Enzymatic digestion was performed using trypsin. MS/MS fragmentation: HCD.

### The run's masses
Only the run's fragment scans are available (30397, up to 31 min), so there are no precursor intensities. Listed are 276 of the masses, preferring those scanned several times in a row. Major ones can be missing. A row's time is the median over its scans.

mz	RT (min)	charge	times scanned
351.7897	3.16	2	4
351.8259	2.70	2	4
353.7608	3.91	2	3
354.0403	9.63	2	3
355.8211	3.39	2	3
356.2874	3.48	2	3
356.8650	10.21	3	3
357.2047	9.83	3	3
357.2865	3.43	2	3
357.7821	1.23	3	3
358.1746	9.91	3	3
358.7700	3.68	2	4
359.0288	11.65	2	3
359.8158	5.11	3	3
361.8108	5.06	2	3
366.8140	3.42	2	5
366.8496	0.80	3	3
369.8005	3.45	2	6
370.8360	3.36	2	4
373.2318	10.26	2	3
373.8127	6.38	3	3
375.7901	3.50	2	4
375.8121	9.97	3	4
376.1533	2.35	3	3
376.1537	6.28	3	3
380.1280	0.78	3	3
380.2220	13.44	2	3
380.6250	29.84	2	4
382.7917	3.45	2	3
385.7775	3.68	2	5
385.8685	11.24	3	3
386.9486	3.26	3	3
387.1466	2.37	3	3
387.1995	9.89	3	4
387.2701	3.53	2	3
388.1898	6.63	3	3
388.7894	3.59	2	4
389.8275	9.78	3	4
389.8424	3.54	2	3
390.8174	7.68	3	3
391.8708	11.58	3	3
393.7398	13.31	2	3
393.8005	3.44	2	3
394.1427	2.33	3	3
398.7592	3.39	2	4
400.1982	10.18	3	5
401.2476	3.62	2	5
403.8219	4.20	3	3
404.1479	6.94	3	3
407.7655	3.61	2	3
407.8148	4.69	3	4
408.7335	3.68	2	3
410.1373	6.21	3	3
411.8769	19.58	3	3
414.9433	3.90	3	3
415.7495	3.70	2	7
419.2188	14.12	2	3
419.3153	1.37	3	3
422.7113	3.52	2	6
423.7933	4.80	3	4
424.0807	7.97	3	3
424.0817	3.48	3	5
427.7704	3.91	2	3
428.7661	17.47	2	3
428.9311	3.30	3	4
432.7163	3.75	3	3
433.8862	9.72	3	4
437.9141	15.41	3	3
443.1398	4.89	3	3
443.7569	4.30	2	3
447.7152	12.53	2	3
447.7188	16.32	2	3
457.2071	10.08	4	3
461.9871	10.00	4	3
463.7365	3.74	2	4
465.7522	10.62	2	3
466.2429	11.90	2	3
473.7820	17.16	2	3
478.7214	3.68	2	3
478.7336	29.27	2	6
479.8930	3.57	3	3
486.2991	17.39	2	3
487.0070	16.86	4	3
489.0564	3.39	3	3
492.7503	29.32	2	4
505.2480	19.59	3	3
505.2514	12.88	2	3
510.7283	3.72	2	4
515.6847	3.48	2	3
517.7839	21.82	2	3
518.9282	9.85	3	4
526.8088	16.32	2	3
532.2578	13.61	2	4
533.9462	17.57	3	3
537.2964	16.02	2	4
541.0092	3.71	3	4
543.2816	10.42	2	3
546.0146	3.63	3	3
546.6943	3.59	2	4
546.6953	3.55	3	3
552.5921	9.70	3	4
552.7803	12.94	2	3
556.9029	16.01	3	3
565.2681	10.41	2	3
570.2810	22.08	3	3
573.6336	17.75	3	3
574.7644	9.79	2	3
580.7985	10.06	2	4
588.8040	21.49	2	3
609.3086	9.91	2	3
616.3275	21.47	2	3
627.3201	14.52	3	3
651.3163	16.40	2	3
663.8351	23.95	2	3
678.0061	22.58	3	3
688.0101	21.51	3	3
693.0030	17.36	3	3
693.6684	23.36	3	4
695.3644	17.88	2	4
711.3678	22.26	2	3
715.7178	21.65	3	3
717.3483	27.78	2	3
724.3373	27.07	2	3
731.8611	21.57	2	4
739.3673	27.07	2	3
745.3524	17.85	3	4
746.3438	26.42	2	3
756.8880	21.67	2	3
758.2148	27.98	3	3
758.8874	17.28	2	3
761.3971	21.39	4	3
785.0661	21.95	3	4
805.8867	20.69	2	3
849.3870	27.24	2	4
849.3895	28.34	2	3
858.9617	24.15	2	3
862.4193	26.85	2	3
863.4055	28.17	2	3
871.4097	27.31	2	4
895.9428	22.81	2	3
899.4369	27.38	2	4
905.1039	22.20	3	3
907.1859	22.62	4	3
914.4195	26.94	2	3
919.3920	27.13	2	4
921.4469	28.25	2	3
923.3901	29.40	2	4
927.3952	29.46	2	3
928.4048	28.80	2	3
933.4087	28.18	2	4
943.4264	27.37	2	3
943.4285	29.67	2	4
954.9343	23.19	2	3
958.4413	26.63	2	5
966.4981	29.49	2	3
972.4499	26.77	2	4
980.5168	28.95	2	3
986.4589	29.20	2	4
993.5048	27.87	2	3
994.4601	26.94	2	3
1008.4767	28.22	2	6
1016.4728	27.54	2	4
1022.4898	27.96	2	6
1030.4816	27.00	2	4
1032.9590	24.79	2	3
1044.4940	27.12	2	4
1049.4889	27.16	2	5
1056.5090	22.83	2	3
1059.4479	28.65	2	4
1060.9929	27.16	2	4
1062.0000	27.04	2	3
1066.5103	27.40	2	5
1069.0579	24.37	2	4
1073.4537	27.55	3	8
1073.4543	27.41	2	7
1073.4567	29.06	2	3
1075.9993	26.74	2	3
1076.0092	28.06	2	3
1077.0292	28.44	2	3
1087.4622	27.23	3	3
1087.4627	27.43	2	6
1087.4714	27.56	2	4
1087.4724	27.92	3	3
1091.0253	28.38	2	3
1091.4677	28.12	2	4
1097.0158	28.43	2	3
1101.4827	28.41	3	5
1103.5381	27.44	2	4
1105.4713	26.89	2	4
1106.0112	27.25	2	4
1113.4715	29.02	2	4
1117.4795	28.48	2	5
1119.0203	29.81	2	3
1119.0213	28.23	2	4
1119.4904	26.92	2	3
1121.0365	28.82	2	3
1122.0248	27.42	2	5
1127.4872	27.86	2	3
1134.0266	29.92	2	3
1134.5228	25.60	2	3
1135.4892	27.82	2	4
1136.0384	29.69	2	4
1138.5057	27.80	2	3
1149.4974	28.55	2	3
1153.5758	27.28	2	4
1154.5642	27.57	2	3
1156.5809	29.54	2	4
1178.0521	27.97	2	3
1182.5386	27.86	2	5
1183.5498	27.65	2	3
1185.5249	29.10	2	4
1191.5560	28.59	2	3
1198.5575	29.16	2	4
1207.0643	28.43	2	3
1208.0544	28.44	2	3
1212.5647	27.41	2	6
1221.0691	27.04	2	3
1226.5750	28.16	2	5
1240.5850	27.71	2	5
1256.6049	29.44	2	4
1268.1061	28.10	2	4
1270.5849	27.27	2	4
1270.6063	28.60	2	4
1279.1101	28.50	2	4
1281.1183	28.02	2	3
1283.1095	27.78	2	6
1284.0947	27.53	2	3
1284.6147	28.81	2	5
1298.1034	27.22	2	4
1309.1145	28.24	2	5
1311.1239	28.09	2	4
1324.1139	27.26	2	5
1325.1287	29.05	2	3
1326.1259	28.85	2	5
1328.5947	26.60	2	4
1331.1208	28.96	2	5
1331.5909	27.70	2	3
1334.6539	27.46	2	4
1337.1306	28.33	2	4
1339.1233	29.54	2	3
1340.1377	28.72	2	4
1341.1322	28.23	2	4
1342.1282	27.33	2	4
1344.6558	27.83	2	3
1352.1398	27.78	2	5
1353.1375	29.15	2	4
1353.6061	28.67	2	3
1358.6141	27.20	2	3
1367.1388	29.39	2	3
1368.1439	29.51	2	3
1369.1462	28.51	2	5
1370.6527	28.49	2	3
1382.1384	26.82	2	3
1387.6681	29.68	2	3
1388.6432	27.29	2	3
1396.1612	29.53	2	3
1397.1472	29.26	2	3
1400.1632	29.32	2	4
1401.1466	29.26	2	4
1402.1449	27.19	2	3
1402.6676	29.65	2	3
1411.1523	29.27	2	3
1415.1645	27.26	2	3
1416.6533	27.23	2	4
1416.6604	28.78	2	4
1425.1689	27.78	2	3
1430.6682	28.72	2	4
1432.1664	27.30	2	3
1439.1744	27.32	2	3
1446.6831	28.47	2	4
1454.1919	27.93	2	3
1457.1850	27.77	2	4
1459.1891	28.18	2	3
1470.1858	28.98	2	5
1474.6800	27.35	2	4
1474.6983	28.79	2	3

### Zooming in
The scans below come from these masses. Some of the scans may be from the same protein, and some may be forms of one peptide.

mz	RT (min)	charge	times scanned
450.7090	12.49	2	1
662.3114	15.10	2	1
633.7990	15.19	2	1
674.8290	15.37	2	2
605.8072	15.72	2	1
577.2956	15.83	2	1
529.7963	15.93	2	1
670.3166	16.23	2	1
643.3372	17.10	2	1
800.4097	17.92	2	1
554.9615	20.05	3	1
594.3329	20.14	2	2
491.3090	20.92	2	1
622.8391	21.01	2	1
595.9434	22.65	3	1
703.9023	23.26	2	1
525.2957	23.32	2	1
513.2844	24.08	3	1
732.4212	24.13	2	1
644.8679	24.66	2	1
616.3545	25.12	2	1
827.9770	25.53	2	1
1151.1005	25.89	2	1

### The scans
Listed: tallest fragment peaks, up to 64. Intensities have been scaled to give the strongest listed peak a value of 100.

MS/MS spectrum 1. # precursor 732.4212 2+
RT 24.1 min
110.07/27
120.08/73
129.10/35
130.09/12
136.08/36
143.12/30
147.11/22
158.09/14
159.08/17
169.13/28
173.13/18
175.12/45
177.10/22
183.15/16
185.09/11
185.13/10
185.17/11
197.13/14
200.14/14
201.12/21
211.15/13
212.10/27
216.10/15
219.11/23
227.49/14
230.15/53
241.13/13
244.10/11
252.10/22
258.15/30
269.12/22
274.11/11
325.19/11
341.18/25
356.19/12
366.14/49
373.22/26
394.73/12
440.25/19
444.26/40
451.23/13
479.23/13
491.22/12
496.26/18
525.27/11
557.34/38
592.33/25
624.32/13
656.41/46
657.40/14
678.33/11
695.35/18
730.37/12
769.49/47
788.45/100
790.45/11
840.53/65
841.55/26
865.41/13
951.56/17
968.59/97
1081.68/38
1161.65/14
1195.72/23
Peak annotations: none
Suggested sequence: no confident match

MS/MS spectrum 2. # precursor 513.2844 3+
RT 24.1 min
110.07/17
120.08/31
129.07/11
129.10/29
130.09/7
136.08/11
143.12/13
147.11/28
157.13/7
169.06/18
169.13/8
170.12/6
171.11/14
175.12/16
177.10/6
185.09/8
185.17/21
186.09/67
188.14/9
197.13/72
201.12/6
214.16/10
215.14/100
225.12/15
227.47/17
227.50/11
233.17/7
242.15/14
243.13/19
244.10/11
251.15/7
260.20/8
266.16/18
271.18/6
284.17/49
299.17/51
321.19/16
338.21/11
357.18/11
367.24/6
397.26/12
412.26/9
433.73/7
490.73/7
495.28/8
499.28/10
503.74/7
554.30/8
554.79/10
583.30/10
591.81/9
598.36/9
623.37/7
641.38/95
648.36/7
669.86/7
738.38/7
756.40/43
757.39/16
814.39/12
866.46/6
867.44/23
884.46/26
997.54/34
Peak annotations: y1+ +K = 147.11 | y2+ +H = 284.17 | y3+ +L = 397.26 | y5+ +PF = 641.38 | y5++ = 321.19 | y6+ +D = 756.40 | y7+ +Q = 884.46 | y8+ +L = 997.54 | y8++ = 499.28 | y10++ +GQ = 591.81 | y11++ +L = 648.36 | b2+ +EI = 243.13 | y1-H2O+ = 129.10 | y1-NH3+ = 130.09 | y2-H2O+ = 266.16 | y7-H2O+ = 866.46 | y7-NH3+ = 867.44 | y7-H2O++ = 433.73 | y9-H2O++ = 554.30 | y9-NH3++ = 554.79 | y10-NH3++ = 583.30 | b2-H2O+ = 225.12 | b3-H2O+ = 338.21 | a2+ = 215.14 | internal-LG-CO = 143.12 | internal-LG = 171.11 | internal-GQ = 186.09 | internal-QL = 242.15 | internal-LH = 251.15 | internal-LGQ = 299.17 | internal-LQD = 357.18 | internal-ILGQ = 412.26 | internal-PFLH = 495.28 | imm H = 110.07 | imm F = 120.08
Suggested sequence: EILGQLQDPFLHK
Conf.: 99%

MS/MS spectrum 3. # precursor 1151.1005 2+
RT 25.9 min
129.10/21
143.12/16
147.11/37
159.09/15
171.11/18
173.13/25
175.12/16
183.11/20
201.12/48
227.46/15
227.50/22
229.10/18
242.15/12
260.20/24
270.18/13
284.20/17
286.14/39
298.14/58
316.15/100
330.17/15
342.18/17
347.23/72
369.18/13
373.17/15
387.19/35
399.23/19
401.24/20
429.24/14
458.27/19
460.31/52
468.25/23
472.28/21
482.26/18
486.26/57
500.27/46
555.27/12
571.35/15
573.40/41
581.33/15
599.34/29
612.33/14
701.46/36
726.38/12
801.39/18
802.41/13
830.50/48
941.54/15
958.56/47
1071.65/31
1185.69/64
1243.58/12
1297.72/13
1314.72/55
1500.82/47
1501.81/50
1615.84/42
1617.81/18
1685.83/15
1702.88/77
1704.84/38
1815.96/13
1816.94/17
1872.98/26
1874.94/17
Peak annotations: y1+ +K = 147.11 | y2+ +L = 260.20 | y3+ +S = 347.23 | y4+ +L = 460.31 | y5+ +L = 573.40 | y6+ +Q = 701.46 | y7+ +E = 830.50 | y8+ +Q = 958.56 | y9+ +L = 1071.65 | y10+ +N = 1185.69 | y11+ +E = 1314.72 | y12+ +W = 1500.82 | y13+ +D = 1615.84 | y14+ +S = 1702.88 | y15+ +L = 1815.96 | y16+ +G = 1872.98 | b2+ +VT = 201.12 | b3+ +D = 316.15 | b4+ +L = 429.24 | b5+ +G = 486.26 | b6+ +L = 599.34 | y1-H2O+ = 129.10 | y8-NH3+ = 941.54 | y11-NH3+ = 1297.72 | y14-NH3+ = 1685.83 | b2-H2O+ = 183.11 | b3-H2O+ = 298.14 | b5-H2O+ = 468.25 | b6-H2O+ = 581.33 | a2+ = 173.13 | a4+ = 401.24 | a5+ = 458.27 | internal-LG-CO = 143.12 | internal-LG = 171.11 | internal-LQ = 242.15 | internal-LGL = 284.20 | internal-DLG = 286.14 | internal-TDL = 330.17 | internal-GLSD = 373.17 | internal-TDLG = 387.19 | internal-DLGL = 399.23 | imm W = 159.09 | y12+ iso1 = 1501.81 | y15+ iso1 = 1816.94
Suggested sequence: VTDLGLSDWENLQEQLLSLK
Conf.: 99%

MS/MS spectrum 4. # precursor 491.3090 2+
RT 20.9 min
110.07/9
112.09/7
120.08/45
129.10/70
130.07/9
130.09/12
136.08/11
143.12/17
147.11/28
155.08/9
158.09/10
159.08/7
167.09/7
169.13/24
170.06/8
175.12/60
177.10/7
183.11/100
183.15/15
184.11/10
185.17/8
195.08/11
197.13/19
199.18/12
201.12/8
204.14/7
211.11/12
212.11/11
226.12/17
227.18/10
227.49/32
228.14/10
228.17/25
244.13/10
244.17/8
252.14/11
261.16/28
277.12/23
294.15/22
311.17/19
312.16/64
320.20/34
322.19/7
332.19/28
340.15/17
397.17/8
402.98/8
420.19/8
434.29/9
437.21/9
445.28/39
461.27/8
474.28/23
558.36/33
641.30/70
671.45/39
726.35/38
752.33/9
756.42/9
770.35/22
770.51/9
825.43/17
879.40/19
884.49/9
Peak annotations: y1+ +K = 147.11 | y2+ +N = 261.16 | y3+ +A = 332.19 | y4+ +I = 445.28 | y5+ +L = 558.36 | y6+ +L = 671.45 | y7+ +V = 770.51 | y8++ +P = 434.29 | b2+ +NP = 212.11 | b3+ +V = 311.17 | y1-H2O+ = 129.10 | y1-NH3+ = 130.09 | y2-NH3+ = 244.13 | b2-NH3+ = 195.08 | b3-NH3+ = 294.15
Suggested sequence: NPVLLIANK
Conf.: 99%

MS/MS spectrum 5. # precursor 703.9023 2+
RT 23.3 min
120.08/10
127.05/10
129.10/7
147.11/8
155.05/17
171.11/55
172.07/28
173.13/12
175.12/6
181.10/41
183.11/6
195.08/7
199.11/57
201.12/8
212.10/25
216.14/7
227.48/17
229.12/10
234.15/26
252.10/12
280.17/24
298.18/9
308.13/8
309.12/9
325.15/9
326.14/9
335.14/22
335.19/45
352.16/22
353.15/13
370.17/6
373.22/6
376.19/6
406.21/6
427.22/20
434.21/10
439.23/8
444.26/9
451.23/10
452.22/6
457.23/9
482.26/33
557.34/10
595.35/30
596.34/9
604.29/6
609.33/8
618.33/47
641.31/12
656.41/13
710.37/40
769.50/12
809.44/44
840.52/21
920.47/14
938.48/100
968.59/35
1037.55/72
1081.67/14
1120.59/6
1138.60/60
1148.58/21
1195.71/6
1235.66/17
Peak annotations: y1+ +R = 175.12 | y3+ +PT = 373.22 | y4+ +A = 444.26 | y5+ +I = 557.34 | y6+ +V = 656.41 | y7+ +L = 769.50 | y8+ +A = 840.52 | y9+ +Q = 968.59 | y10+ +I = 1081.67 | y11+ +N = 1195.71 | b2+ +NP = 212.10 | b3+ +N = 326.14 | b4+ +I = 439.23 | b2-NH3+ = 195.08 | b3-NH3+ = 309.12
Suggested sequence: NPNIQALVIAPTR
Conf.: 90%

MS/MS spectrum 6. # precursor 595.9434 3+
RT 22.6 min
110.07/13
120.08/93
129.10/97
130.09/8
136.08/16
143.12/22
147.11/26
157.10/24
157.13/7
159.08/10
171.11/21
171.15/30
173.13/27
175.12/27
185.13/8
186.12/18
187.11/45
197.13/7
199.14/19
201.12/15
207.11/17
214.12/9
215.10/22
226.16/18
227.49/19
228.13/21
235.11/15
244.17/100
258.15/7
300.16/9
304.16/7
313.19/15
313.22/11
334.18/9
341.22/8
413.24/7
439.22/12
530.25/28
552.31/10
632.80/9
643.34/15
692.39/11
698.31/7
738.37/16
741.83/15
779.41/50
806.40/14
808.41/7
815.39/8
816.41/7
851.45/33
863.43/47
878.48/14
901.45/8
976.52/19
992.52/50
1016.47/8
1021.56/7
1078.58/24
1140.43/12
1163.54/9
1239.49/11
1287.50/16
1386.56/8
Peak annotations: y1+ +K = 147.11 | y2+ +P = 244.17 | y7+ = 901.45 | y8+ +D = 1016.47 | y9+ +F = 1163.54 | y10++ +T = 632.80 | y11++ +M = 698.31 | y12++ +S = 741.83 | b2+ +GV = 157.10 | b3+ +F = 304.16 | y1-NH3+ = 130.09 | y2-H2O+ = 226.16 | a2+ = 129.10 | internal-VFS = 334.18 | imm H = 110.07 | imm F = 120.08 | imm Y = 136.08
Suggested sequence: GVFSMTFDHYEEVPK
Conf.: 99%

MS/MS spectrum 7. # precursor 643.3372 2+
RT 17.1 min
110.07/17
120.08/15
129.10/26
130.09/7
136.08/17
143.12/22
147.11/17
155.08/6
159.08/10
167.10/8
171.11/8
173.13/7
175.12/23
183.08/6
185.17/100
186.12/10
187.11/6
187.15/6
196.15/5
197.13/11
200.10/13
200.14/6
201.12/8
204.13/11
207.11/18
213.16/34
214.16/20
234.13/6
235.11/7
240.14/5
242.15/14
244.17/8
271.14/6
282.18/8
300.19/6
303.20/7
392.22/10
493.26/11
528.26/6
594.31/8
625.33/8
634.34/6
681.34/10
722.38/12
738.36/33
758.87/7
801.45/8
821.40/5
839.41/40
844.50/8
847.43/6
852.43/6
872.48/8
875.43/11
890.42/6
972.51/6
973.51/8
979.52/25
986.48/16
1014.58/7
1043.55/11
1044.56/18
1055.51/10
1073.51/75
Peak annotations: y1+ +K = 147.11 | y4+ +TGS = 392.22 | y5+ +T = 493.26 | y6+ +T = 594.31 | y7+ +S = 681.34 | y8+ +G = 738.36 | y9+ +T = 839.41 | y10+ +F = 986.48 | y11+ +S = 1073.51 | b2+ +VI = 213.16 | b3+ +S = 300.19 | y1-H2O+ = 129.10 | y1-NH3+ = 130.09 | y9-H2O+ = 821.40 | y11-H2O+ = 1055.51 | y11-H2O++ = 528.26 | b3-H2O+ = 282.18 | a2+ = 185.17 | internal-TG = 159.08 | internal-IS-CO = 173.13 | internal-IS = 201.12 | imm F = 120.08
Suggested sequence: VISFTGSTTTGSK
Conf.: 98%

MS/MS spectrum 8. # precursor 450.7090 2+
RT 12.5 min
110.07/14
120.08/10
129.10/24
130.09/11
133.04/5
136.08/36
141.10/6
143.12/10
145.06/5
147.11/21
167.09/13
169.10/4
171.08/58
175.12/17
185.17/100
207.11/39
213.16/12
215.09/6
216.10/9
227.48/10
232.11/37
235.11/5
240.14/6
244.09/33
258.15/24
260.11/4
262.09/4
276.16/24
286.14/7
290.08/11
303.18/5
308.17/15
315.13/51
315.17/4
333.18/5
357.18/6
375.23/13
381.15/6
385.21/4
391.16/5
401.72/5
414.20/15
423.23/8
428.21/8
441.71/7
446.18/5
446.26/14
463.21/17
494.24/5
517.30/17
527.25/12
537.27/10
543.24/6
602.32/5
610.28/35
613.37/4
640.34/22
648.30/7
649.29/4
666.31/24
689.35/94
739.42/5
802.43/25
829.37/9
Peak annotations: y1+ +K = 147.11 | y2+ +E = 276.16 | y3+ +F = 423.23 | y4+ +N = 537.27 | y5+ +E = 666.31 | y6+ +Y = 829.37 | b2+ +AY = 235.11 | y1-H2O+ = 129.10 | y1-NH3+ = 130.09 | y2-H2O+ = 258.15 | y5-H2O+ = 648.30 | y5-NH3+ = 649.29 | a2+ = 207.11 | internal-ENF = 391.16 | imm F = 120.08 | imm Y = 136.08
Suggested sequence: AYENFEK
Conf.: 99%

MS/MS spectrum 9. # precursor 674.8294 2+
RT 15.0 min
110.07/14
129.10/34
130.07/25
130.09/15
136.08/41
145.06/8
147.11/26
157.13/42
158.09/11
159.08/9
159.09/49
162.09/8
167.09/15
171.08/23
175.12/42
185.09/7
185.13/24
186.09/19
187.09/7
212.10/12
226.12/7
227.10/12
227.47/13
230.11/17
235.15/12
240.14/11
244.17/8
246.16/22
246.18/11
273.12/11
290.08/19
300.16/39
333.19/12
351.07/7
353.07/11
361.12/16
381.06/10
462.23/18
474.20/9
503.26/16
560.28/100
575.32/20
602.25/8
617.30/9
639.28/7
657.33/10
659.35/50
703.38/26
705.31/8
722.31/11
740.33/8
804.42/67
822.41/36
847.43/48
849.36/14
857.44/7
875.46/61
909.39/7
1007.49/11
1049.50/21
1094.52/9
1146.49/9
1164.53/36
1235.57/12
Peak annotations: none
Suggested sequence: unknown

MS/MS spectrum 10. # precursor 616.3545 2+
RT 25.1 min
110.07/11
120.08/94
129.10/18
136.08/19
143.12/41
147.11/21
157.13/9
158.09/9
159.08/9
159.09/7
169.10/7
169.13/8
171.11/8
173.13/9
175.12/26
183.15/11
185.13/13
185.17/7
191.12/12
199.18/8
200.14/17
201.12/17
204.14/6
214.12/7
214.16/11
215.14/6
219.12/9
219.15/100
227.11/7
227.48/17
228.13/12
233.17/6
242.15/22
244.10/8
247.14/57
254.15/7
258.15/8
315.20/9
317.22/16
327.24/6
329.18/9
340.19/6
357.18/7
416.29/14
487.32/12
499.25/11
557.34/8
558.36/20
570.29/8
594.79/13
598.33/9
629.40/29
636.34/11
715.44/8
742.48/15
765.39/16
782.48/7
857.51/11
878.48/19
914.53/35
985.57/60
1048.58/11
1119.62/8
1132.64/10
Peak annotations: y1+ +K = 147.11 | y3+ +GL = 317.22 | y4+ +V = 416.29 | y5+ +A = 487.32 | y6+ +A = 558.36 | y7+ +A = 629.40 | y7++ = 315.20 | y8+ +I = 742.48 | y9+ +D = 857.51 | y10+ +G = 914.53 | y11+ +A = 985.57 | y12+ +F = 1132.64 | b2+ +VF = 247.14 | y1-H2O+ = 129.10 | a2+ = 219.15 | internal-AV-CO = 143.12 | internal-IA-CO = 157.13 | internal-AV = 171.11 | internal-IA = 185.13 | internal-FA-CO = 191.12 | internal-AAA = 214.12 | internal-FA = 219.12 | internal-AVG = 228.13 | internal-AAV = 242.15 | internal-AGD = 244.10 | internal-AGDI = 357.18 | imm F = 120.08
Suggested sequence: VFAGDIAAAVGLK
Conf.: 99%

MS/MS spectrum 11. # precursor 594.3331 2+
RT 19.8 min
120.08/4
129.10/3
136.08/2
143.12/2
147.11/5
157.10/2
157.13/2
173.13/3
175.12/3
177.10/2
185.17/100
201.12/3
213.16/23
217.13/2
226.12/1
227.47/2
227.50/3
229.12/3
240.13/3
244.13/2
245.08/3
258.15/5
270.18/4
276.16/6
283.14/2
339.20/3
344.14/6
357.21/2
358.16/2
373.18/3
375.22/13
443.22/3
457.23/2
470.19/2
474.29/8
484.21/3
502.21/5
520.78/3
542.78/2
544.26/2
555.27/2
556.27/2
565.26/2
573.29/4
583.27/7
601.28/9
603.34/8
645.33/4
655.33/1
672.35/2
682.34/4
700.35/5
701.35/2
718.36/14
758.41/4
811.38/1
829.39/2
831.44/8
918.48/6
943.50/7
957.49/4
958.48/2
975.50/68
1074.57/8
Peak annotations: y1+ +K = 147.11 | y2+ +E = 276.16 | y3+ +V = 375.22 | y4+ +V = 474.29 | y5+ +E = 603.34 | y6+ +D = 718.36 | y7+ +I = 831.44 | y8+ +S = 918.48 | y9+ +G = 975.50 | y10+ +V = 1074.57 | b2+ +LV = 213.16 | b3+ +G = 270.18 | b4+ +S = 357.21 | y1-H2O+ = 129.10 | y2-H2O+ = 258.15 | y6-H2O+ = 700.35 | y9-H2O+ = 957.49 | y9-NH3+ = 958.48 | b4-H2O+ = 339.20 | a2+ = 185.17 | internal-VG = 157.10 | internal-SI-CO = 173.13 | internal-SI = 201.12 | internal-ID = 229.12 | internal-DE = 245.08 | internal-DEV = 344.14 | internal-IDE = 358.16 | internal-IDEV = 457.23
Suggested sequence: LVGSIDEVVEK
Conf.: 99%

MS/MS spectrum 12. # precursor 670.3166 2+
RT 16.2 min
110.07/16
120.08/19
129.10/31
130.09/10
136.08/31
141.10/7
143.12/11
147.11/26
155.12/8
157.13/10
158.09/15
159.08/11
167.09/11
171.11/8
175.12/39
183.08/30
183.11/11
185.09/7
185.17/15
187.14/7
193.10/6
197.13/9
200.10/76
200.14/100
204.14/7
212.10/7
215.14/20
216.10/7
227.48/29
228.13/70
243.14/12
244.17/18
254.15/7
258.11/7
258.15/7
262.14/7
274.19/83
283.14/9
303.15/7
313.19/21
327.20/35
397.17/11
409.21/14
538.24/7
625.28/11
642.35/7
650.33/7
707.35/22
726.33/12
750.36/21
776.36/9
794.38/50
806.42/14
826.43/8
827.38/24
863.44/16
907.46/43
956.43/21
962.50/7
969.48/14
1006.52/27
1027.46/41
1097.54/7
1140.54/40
Peak annotations: y1+ +K = 147.11 | y2+ +D = 262.14 | y3+ +F = 409.21 | y4+ +E = 538.24 | y5+ +S = 625.28 | y6+ +T = 726.33 | y7+ +T = 827.38 | y8+ +E = 956.43 | y9+ +A = 1027.46 | y10+ +L = 1140.54 | b2+ +AQ = 200.10 | b3+ +L = 313.19 | y1-H2O+ = 129.10 | y1-NH3+ = 130.09 | b2-NH3+ = 183.08 | imm F = 120.08
Suggested sequence: AQLAETTSEFDK
Conf.: 90%

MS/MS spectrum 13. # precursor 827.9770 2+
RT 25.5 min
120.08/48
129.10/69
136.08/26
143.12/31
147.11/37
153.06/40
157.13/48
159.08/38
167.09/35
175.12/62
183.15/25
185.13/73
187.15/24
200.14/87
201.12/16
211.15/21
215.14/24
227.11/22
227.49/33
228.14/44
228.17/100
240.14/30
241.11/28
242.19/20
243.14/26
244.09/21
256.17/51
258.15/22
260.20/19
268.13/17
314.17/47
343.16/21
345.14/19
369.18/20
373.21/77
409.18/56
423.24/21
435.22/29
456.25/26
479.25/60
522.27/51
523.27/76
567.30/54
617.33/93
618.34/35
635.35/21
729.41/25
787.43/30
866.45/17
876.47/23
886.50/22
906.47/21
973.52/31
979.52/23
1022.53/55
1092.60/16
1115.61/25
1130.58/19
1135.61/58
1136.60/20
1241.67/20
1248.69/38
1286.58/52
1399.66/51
Peak annotations: y1+ +K = 147.11 | y3+ +PE = 373.21 | y5+ +PF = 617.33 | y7+ +GI = 787.43 | y8+ +V = 886.50 | y10+ +TQ = 1115.61 | b2+ +AI = 185.13 | b3+ +E = 314.17 | y1-H2O+ = 129.10 | y2-H2O+ = 258.15 | a2+ = 157.13 | imm F = 120.08
Suggested sequence: AIELLTQVGIPFPEK
Conf.: 99%

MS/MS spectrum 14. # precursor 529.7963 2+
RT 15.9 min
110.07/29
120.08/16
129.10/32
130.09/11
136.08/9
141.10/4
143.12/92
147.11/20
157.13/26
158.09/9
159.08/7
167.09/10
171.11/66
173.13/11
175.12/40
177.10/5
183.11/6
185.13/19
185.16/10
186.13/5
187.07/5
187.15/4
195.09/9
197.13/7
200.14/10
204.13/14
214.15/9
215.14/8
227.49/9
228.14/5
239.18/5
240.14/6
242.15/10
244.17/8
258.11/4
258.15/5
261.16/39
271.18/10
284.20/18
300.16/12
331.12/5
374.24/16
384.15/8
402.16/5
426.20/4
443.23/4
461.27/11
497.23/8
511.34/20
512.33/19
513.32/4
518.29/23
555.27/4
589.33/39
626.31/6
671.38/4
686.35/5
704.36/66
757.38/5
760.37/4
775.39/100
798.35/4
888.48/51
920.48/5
Peak annotations: y1+ +K = 147.11 | y2+ +G = 204.13 | y3+ +G = 261.16 | y4+ +I = 374.24 | y5+ +S = 461.27 | y6+ +G = 518.29 | y7+ +A = 589.33 | y8+ +D = 704.36 | y9+ +A = 775.39 | y10+ +I = 888.48 | b2+ +AV = 171.11 | b3+ +I = 284.20 | y1-H2O+ = 129.10 | y1-NH3+ = 130.09 | y2-H2O+ = 186.13 | y8-H2O+ = 686.35 | y9-H2O+ = 757.38 | a2+ = 143.12 | internal-IA-CO = 157.13 | internal-AD-CO = 159.08 | internal-IA = 185.13 | internal-AD = 187.07 | internal-IGG = 228.14 | internal-ADA = 258.11 | internal-GSI = 258.15 | internal-IAD = 300.16 | internal-DAGS = 331.12
Suggested sequence: AVIADAGSIGGK
Conf.: 99%

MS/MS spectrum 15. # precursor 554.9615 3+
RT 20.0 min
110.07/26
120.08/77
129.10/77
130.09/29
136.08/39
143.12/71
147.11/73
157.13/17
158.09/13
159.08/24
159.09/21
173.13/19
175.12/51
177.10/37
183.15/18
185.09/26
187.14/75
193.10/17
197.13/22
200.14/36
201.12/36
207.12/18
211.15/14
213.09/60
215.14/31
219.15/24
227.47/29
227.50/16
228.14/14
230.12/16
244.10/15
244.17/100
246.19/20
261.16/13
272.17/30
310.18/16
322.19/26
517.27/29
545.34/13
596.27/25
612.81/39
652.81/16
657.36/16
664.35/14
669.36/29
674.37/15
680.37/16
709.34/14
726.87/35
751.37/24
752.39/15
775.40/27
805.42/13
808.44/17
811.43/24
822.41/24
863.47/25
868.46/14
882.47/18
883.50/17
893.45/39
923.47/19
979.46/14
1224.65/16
Peak annotations: y1+ +K = 147.11 | y2+ +V = 246.19 | y5+ +GEI = 545.34 | y6+ +E = 674.37 | y7+ +H = 811.43 | y11++ = 612.81 | y12++ +I = 669.36 | y13++ +D = 726.87 | y14++ +P = 775.40 | y14+++ = 517.27 | b2+ +LP = 211.15 | b12++ = 652.81 | b13++ +I = 709.34 | y1-H2O+ = 129.10 | y1-NH3+ = 130.09 | a2+ = 183.15 | imm H = 110.07
Suggested sequence: LPDIGE[Carbamidomethyl]GIHEGEIVK
Conf.: 35%
Alternative assignments: LPDIGEGIH[Carbamidomethyl]EGEIVK, probability 35%

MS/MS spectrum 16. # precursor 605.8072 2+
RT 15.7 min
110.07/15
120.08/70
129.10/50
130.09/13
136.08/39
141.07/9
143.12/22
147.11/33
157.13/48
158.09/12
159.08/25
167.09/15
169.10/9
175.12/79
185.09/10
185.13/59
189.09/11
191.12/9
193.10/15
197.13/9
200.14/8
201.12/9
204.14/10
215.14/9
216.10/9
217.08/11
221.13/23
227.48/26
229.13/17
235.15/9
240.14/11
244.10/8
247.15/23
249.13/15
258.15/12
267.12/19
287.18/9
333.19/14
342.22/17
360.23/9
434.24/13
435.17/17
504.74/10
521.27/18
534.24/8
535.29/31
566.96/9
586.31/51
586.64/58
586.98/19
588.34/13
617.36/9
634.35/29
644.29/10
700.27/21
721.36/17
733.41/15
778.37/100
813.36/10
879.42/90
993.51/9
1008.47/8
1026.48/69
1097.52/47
Peak annotations: y1+ +R = 175.12 | y3+ +TG = 333.19 | y4+ +T = 434.24 | y5+ +T = 535.29 | y6+ +E[Carbamidomethyl] = 721.36 | y7+ +G = 778.37 | y8+ +T = 879.42 | y9+ +F = 1026.48 | y10+ +A = 1097.52 | b2+ +IA = 185.13 | y1-NH3+ = 158.09 | y9-H2O+ = 1008.47 | y9-H2O++ = 504.74 | a2+ = 157.13 | internal-TG-H2O = 141.07 | internal-TG = 159.08 | internal-GE[Carbamidomethyl]-CO = 216.10 | internal-FT-CO = 221.13 | internal-GE[Carbamidomethyl] = 244.10 | internal-FT = 249.13 | imm F = 120.08
Suggested sequence: IAFTGE[Carbamidomethyl]TTTGR
Conf.: 90%

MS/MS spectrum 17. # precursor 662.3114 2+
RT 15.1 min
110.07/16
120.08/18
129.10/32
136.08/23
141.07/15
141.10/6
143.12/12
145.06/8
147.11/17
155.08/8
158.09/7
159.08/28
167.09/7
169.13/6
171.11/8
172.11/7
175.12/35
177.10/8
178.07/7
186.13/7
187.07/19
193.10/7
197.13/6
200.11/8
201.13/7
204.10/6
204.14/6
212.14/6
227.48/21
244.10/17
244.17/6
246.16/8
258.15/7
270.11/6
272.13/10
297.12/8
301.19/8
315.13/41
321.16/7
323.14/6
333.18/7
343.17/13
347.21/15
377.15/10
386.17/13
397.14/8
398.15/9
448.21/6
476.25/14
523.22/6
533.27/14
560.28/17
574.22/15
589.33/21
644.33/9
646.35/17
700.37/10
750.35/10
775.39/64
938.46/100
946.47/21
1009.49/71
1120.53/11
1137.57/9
Peak annotations: y1+ +R = 175.12 | y2+ +A = 246.16 | y3+ +T = 347.21 | y4+ +E = 476.25 | y5+ +L = 589.33 | y6+ +E[Carbamidomethyl] = 775.39 | y7+ +Y = 938.46 | y8+ +A = 1009.49 | b2+ +AD = 187.07 | b3+ +Q = 315.13 | b4+ +A = 386.17 | y1-NH3+ = 158.09 | y9-NH3+ = 1120.53 | y9-H2O++ = 560.28 | b3-H2O+ = 297.12 | a2+ = 159.08 | internal-QA-CO = 172.11 | internal-QA = 200.11 | internal-DQ = 244.10 | imm Y = 136.08
Suggested sequence: ADQAYE[Carbamidomethyl]LETAR
Conf.: 45%
Alternative assignments: ADQAYELE[Carbamidomethyl]TAR, probability 30%

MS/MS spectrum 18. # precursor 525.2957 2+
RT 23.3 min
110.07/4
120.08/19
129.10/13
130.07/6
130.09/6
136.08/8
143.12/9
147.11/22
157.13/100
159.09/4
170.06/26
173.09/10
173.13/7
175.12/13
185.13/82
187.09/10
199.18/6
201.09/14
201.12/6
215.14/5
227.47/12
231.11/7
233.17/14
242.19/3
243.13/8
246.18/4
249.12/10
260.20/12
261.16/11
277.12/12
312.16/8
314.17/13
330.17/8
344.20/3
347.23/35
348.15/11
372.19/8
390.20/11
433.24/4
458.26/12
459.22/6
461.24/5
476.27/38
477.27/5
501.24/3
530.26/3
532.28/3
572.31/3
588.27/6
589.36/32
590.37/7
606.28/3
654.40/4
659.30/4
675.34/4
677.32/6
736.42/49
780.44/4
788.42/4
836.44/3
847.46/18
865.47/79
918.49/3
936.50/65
Peak annotations: y1+ +K = 147.11 | y2+ +L = 260.20 | y3+ +S = 347.23 | y4+ +E = 476.27 | y5+ +I = 589.36 | y6+ +F = 736.42 | y7+ +E = 865.47 | y8+ +A = 936.50 | b2+ +LA = 185.13 | b3+ +E = 314.17 | b4+ +F = 461.24 | y1-H2O+ = 129.10 | y1-NH3+ = 130.09 | y2-H2O+ = 242.19 | y4-H2O+ = 458.26 | y7-H2O+ = 847.46 | y8-H2O+ = 918.49 | a2+ = 157.13 | a4+ = 433.24 | internal-AE-CO = 173.09 | internal-SL-CO = 173.13 | internal-AE = 201.09 | internal-SL = 201.12 | internal-IE-CO = 215.14 | internal-FI-CO = 233.17 | internal-IE = 243.13 | internal-EF-CO = 249.12 | internal-FI = 261.16 | internal-EF = 277.12 | internal-IES-H2O = 312.16 | internal-IES = 330.17 | internal-AEF = 348.15 | internal-EFI-H2O = 372.19 | internal-EFI = 390.20 | imm F = 120.08
Suggested sequence: LAEFIESLK
Conf.: 99%

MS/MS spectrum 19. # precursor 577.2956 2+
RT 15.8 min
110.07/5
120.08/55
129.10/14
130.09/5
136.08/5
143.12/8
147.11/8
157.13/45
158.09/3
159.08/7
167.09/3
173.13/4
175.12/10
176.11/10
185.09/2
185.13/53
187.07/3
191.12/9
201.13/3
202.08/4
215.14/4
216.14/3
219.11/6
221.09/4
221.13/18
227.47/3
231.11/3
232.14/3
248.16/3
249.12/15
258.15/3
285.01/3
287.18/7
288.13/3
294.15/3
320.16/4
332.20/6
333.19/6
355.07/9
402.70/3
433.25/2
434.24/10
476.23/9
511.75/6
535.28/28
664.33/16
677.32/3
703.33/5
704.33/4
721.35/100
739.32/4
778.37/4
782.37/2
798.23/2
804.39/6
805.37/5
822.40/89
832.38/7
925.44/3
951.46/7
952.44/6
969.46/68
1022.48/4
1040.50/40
Compared with scan 16, this peptide measures about 57.02 Da lighter. The peaks in common include that scan's b2+, y1+, y3+, y4+ and y5+. Shifted by that mass: that scan's y6+ to 664.33, y7+ to 721.35, y8+ to 822.40, y9+ to 969.46, y10+ to 1040.50.
Peak annotations: y1+ +R = 175.12 | y2+ +G = 232.14 | y3+ +T = 333.19 | y4+ +T = 434.24 | y5+ +T = 535.28 | y6+ +E = 664.33 | y7+ +G = 721.35 | y8+ +T = 822.40 | y9+ +F = 969.46 | y10+ +A = 1040.50 | b2+ +IA = 185.13 | b3+ +F = 332.20 | b4+ +T = 433.25 | y1-NH3+ = 158.09 | y7-H2O+ = 703.33 | y7-NH3+ = 704.33 | y8-H2O+ = 804.39 | y8-NH3+ = 805.37 | y8-H2O++ = 402.70 | y9-H2O+ = 951.46 | y9-NH3+ = 952.44 | y9-H2O++ = 476.23 | y10-H2O+ = 1022.48 | y10-H2O++ = 511.75 | a2+ = 157.13 | internal-TG = 159.08 | internal-GE = 187.07 | internal-AF-CO = 191.12 | internal-AF = 219.11 | internal-FT-CO = 221.13 | internal-FT-H2O = 231.11 | internal-FT = 249.12 | internal-AFT = 320.16 | imm F = 120.08
Suggested sequence: IAFTGETTTGR
Conf.: 99%

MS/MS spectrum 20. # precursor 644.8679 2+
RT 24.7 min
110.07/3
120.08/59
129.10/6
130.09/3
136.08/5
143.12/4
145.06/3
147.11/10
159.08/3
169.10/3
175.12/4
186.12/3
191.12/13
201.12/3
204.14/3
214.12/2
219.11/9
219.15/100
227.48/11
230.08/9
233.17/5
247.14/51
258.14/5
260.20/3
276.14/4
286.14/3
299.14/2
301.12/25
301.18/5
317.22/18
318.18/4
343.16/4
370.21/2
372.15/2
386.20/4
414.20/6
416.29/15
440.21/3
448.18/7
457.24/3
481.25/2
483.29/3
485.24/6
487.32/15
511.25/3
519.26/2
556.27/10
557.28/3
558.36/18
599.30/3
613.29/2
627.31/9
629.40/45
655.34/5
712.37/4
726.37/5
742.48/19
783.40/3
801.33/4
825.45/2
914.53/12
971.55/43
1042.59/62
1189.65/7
Compared with scan 10, this peptide measures about 57.03 Da heavier. Shared peaks include scan 10's b2+, y1+, y3+, y4+, y5+, y6+, y7+ and y8+. Shifted by that mass: scan 10's y9+ to 914.53, y10+ to 971.55, y11+ to 1042.59, y12+ to 1189.65.
Peak annotations: y1+ +K = 147.11 | y2+ +L = 260.20 | y3+ +G = 317.22 | y4+ +V = 416.29 | y5+ +A = 487.32 | y6+ +A = 558.36 | y7+ +A = 629.40 | y8+ +I = 742.48 | y9+ +D[Carbamidomethyl] = 914.53 | y10+ +G = 971.55 | y11+ +A = 1042.59 | y12+ +F = 1189.65 | b2+ +VF = 247.14 | b3+ +A = 318.18 | y1-H2O+ = 129.10 | y1-NH3+ = 130.09 | a2+ = 219.15 | internal-FA-CO = 191.12 | internal-AAA = 214.12 | internal-FA = 219.11 | internal-GD[Carbamidomethyl] = 230.08 | internal-D[Carbamidomethyl]I-CO = 258.14 | internal-FAG = 276.14 | internal-D[Carbamidomethyl]I = 286.14 | internal-AGD[Carbamidomethyl] = 301.12 | internal-GD[Carbamidomethyl]I = 343.16 | internal-AGD[Carbamidomethyl]I = 414.20 | internal-FAGD[Carbamidomethyl] = 448.18 | imm F = 120.08
Suggested sequence: VFAGD[Carbamidomethyl]IAAAVGLK
Conf.: 90%

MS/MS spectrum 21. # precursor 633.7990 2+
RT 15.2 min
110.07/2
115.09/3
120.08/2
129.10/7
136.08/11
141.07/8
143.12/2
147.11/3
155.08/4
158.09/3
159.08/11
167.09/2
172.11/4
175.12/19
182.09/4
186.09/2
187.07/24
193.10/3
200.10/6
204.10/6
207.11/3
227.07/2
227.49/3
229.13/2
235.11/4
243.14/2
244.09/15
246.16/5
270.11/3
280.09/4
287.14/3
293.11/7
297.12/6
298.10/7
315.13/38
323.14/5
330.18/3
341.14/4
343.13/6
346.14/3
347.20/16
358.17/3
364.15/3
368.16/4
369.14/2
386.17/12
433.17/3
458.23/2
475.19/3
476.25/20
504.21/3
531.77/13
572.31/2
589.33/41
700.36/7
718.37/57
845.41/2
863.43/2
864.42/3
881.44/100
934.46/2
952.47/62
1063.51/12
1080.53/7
Peak annotations: y1+ +R = 175.12 | y2+ +A = 246.16 | y3+ +T = 347.20 | y4+ +E = 476.25 | y5+ +L = 589.33 | y6+ +E = 718.37 | y7+ +Y = 881.44 | y8+ +A = 952.47 | y9+ +Q = 1080.53 | b2+ +AD = 187.07 | b3+ +Q = 315.13 | b4+ +A = 386.17 | y1-NH3+ = 158.09 | y2-NH3+ = 229.13 | y3-NH3+ = 330.18 | y4-H2O+ = 458.23 | y5-NH3+ = 572.31 | y6-H2O+ = 700.36 | y7-H2O+ = 863.43 | y7-NH3+ = 864.42 | y8-H2O+ = 934.46 | y9-NH3+ = 1063.51 | y9-H2O++ = 531.77 | b3-H2O+ = 297.12 | b3-NH3+ = 298.10 | b4-H2O+ = 368.16 | b4-NH3+ = 369.14 | a2+ = 159.08 | a3+ = 287.14 | a4+ = 358.17 | internal-QA-CO = 172.11 | internal-QA = 200.10 | internal-AY-CO = 207.11 | internal-AY = 235.11 | internal-EL = 243.14 | internal-DQ = 244.09 | internal-YE = 293.11 | internal-AYE-H2O = 346.14 | internal-AYE = 364.15 | imm Y = 136.08
Suggested sequence: ADQAYELETAR
Conf.: 99%

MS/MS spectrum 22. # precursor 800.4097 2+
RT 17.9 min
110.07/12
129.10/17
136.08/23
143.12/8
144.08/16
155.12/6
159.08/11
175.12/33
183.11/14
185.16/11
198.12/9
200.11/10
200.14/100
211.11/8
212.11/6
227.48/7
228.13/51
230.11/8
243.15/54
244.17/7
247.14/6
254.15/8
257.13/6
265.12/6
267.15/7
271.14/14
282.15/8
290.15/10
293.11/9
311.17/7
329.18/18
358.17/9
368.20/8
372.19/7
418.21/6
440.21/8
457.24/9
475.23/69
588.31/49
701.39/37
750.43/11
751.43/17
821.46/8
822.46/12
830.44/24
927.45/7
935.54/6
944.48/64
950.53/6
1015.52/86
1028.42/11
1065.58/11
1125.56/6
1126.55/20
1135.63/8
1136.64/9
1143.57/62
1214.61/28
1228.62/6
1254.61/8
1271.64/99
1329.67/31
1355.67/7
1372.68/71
Peak annotations: y1+ +R = 175.12 | y10+ = 1143.57 | y11+ +A = 1214.61 | y12+ +G = 1271.64 | b3+ +QLS = 329.18 | b5+ +GA = 457.24 | y10-H2O+ = 1125.56 | y10-NH3+ = 1126.55 | y12-NH3+ = 1254.61 | b3-H2O+ = 311.17 | b4-H2O+ = 368.20 | b5-NH3+ = 440.21
Suggested sequence: QLSGAKNAGNDQQIR
Conf.: 25%
Alternative assignments: AVYEAEIAPHLEAGK selected as M+2, probability 10%

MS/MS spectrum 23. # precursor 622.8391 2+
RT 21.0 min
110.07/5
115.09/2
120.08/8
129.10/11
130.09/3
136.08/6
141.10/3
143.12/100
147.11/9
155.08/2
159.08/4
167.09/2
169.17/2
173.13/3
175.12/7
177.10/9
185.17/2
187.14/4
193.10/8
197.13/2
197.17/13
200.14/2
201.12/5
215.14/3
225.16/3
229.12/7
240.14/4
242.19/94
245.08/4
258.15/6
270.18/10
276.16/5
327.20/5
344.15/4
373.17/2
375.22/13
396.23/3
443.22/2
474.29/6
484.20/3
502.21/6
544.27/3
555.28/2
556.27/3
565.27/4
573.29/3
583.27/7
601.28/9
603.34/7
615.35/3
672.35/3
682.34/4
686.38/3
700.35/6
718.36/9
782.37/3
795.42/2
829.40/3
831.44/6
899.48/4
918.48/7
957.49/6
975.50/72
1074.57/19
Relative to scan 11, this peptide measures about 57.01 Da heavier. The peaks in common include that scan's y3+, y4+, y5+, y6+, y7+, y8+, y9+ and y10+.
Peak annotations: y1+ +K = 147.11 | y2+ +E = 276.16 | y3+ +V = 375.22 | y4+ +V = 474.29 | y5+ +E = 603.34 | y6+ +D = 718.36 | y7+ +I = 831.44 | y8+ +S = 918.48 | y9+ +G = 975.50 | y10+ +V = 1074.57 | b2+ +[Carbamidomethyl]-LV = 270.18 | b3+ +G = 327.20 | y1-H2O+ = 129.10 | y1-NH3+ = 130.09 | y2-H2O+ = 258.15 | y6-H2O+ = 700.35 | y9-H2O+ = 957.49 | b4-H2O+ = 396.23 | a1+ = 143.12 | a2+ = 242.19 | internal-SI-CO = 173.13 | internal-SI = 201.12 | internal-ID = 229.12 | internal-DE = 245.08 | internal-DEV = 344.15 | internal-GSID = 373.17 | internal-DEVV = 443.22
Suggested sequence: [Carbamidomethyl]-LVGSIDEVVEK
Conf.: 85%

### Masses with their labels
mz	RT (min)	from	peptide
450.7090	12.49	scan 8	AYENFEK
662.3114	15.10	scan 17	ADQAYE[Carbamidomethyl]LETAR (only a guess)
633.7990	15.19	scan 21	ADQAYELETAR
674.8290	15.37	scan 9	unassigned
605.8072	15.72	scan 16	IAFTGE[Carbamidomethyl]TTTGR
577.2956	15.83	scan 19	IAFTGETTTGR
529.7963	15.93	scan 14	AVIADAGSIGGK
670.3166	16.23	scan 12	AQLAETTSEFDK
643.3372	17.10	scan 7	VISFTGSTTTGSK
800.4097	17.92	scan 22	QLSGAKNAGNDQQIR (only a guess)
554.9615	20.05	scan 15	LPDIGE[Carbamidomethyl]GIHEGEIVK (only a guess)
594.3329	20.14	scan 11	LVGSIDEVVEK
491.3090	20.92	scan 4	NPVLLIANK
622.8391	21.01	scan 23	[Carbamidomethyl]-LVGSIDEVVEK
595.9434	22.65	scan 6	GVFSMTFDHYEEVPK
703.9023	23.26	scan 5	NPNIQALVIAPTR
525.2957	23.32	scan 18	LAEFIESLK
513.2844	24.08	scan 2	EILGQLQDPFLHK
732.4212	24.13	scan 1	unassigned
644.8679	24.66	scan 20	VFAGD[Carbamidomethyl]IAAAVGLK
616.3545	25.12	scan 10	VFAGDIAAAVGLK
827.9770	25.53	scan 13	AIELLTQVGIPFPEK
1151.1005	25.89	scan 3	VTDLGLSDWENLQEQLLSLK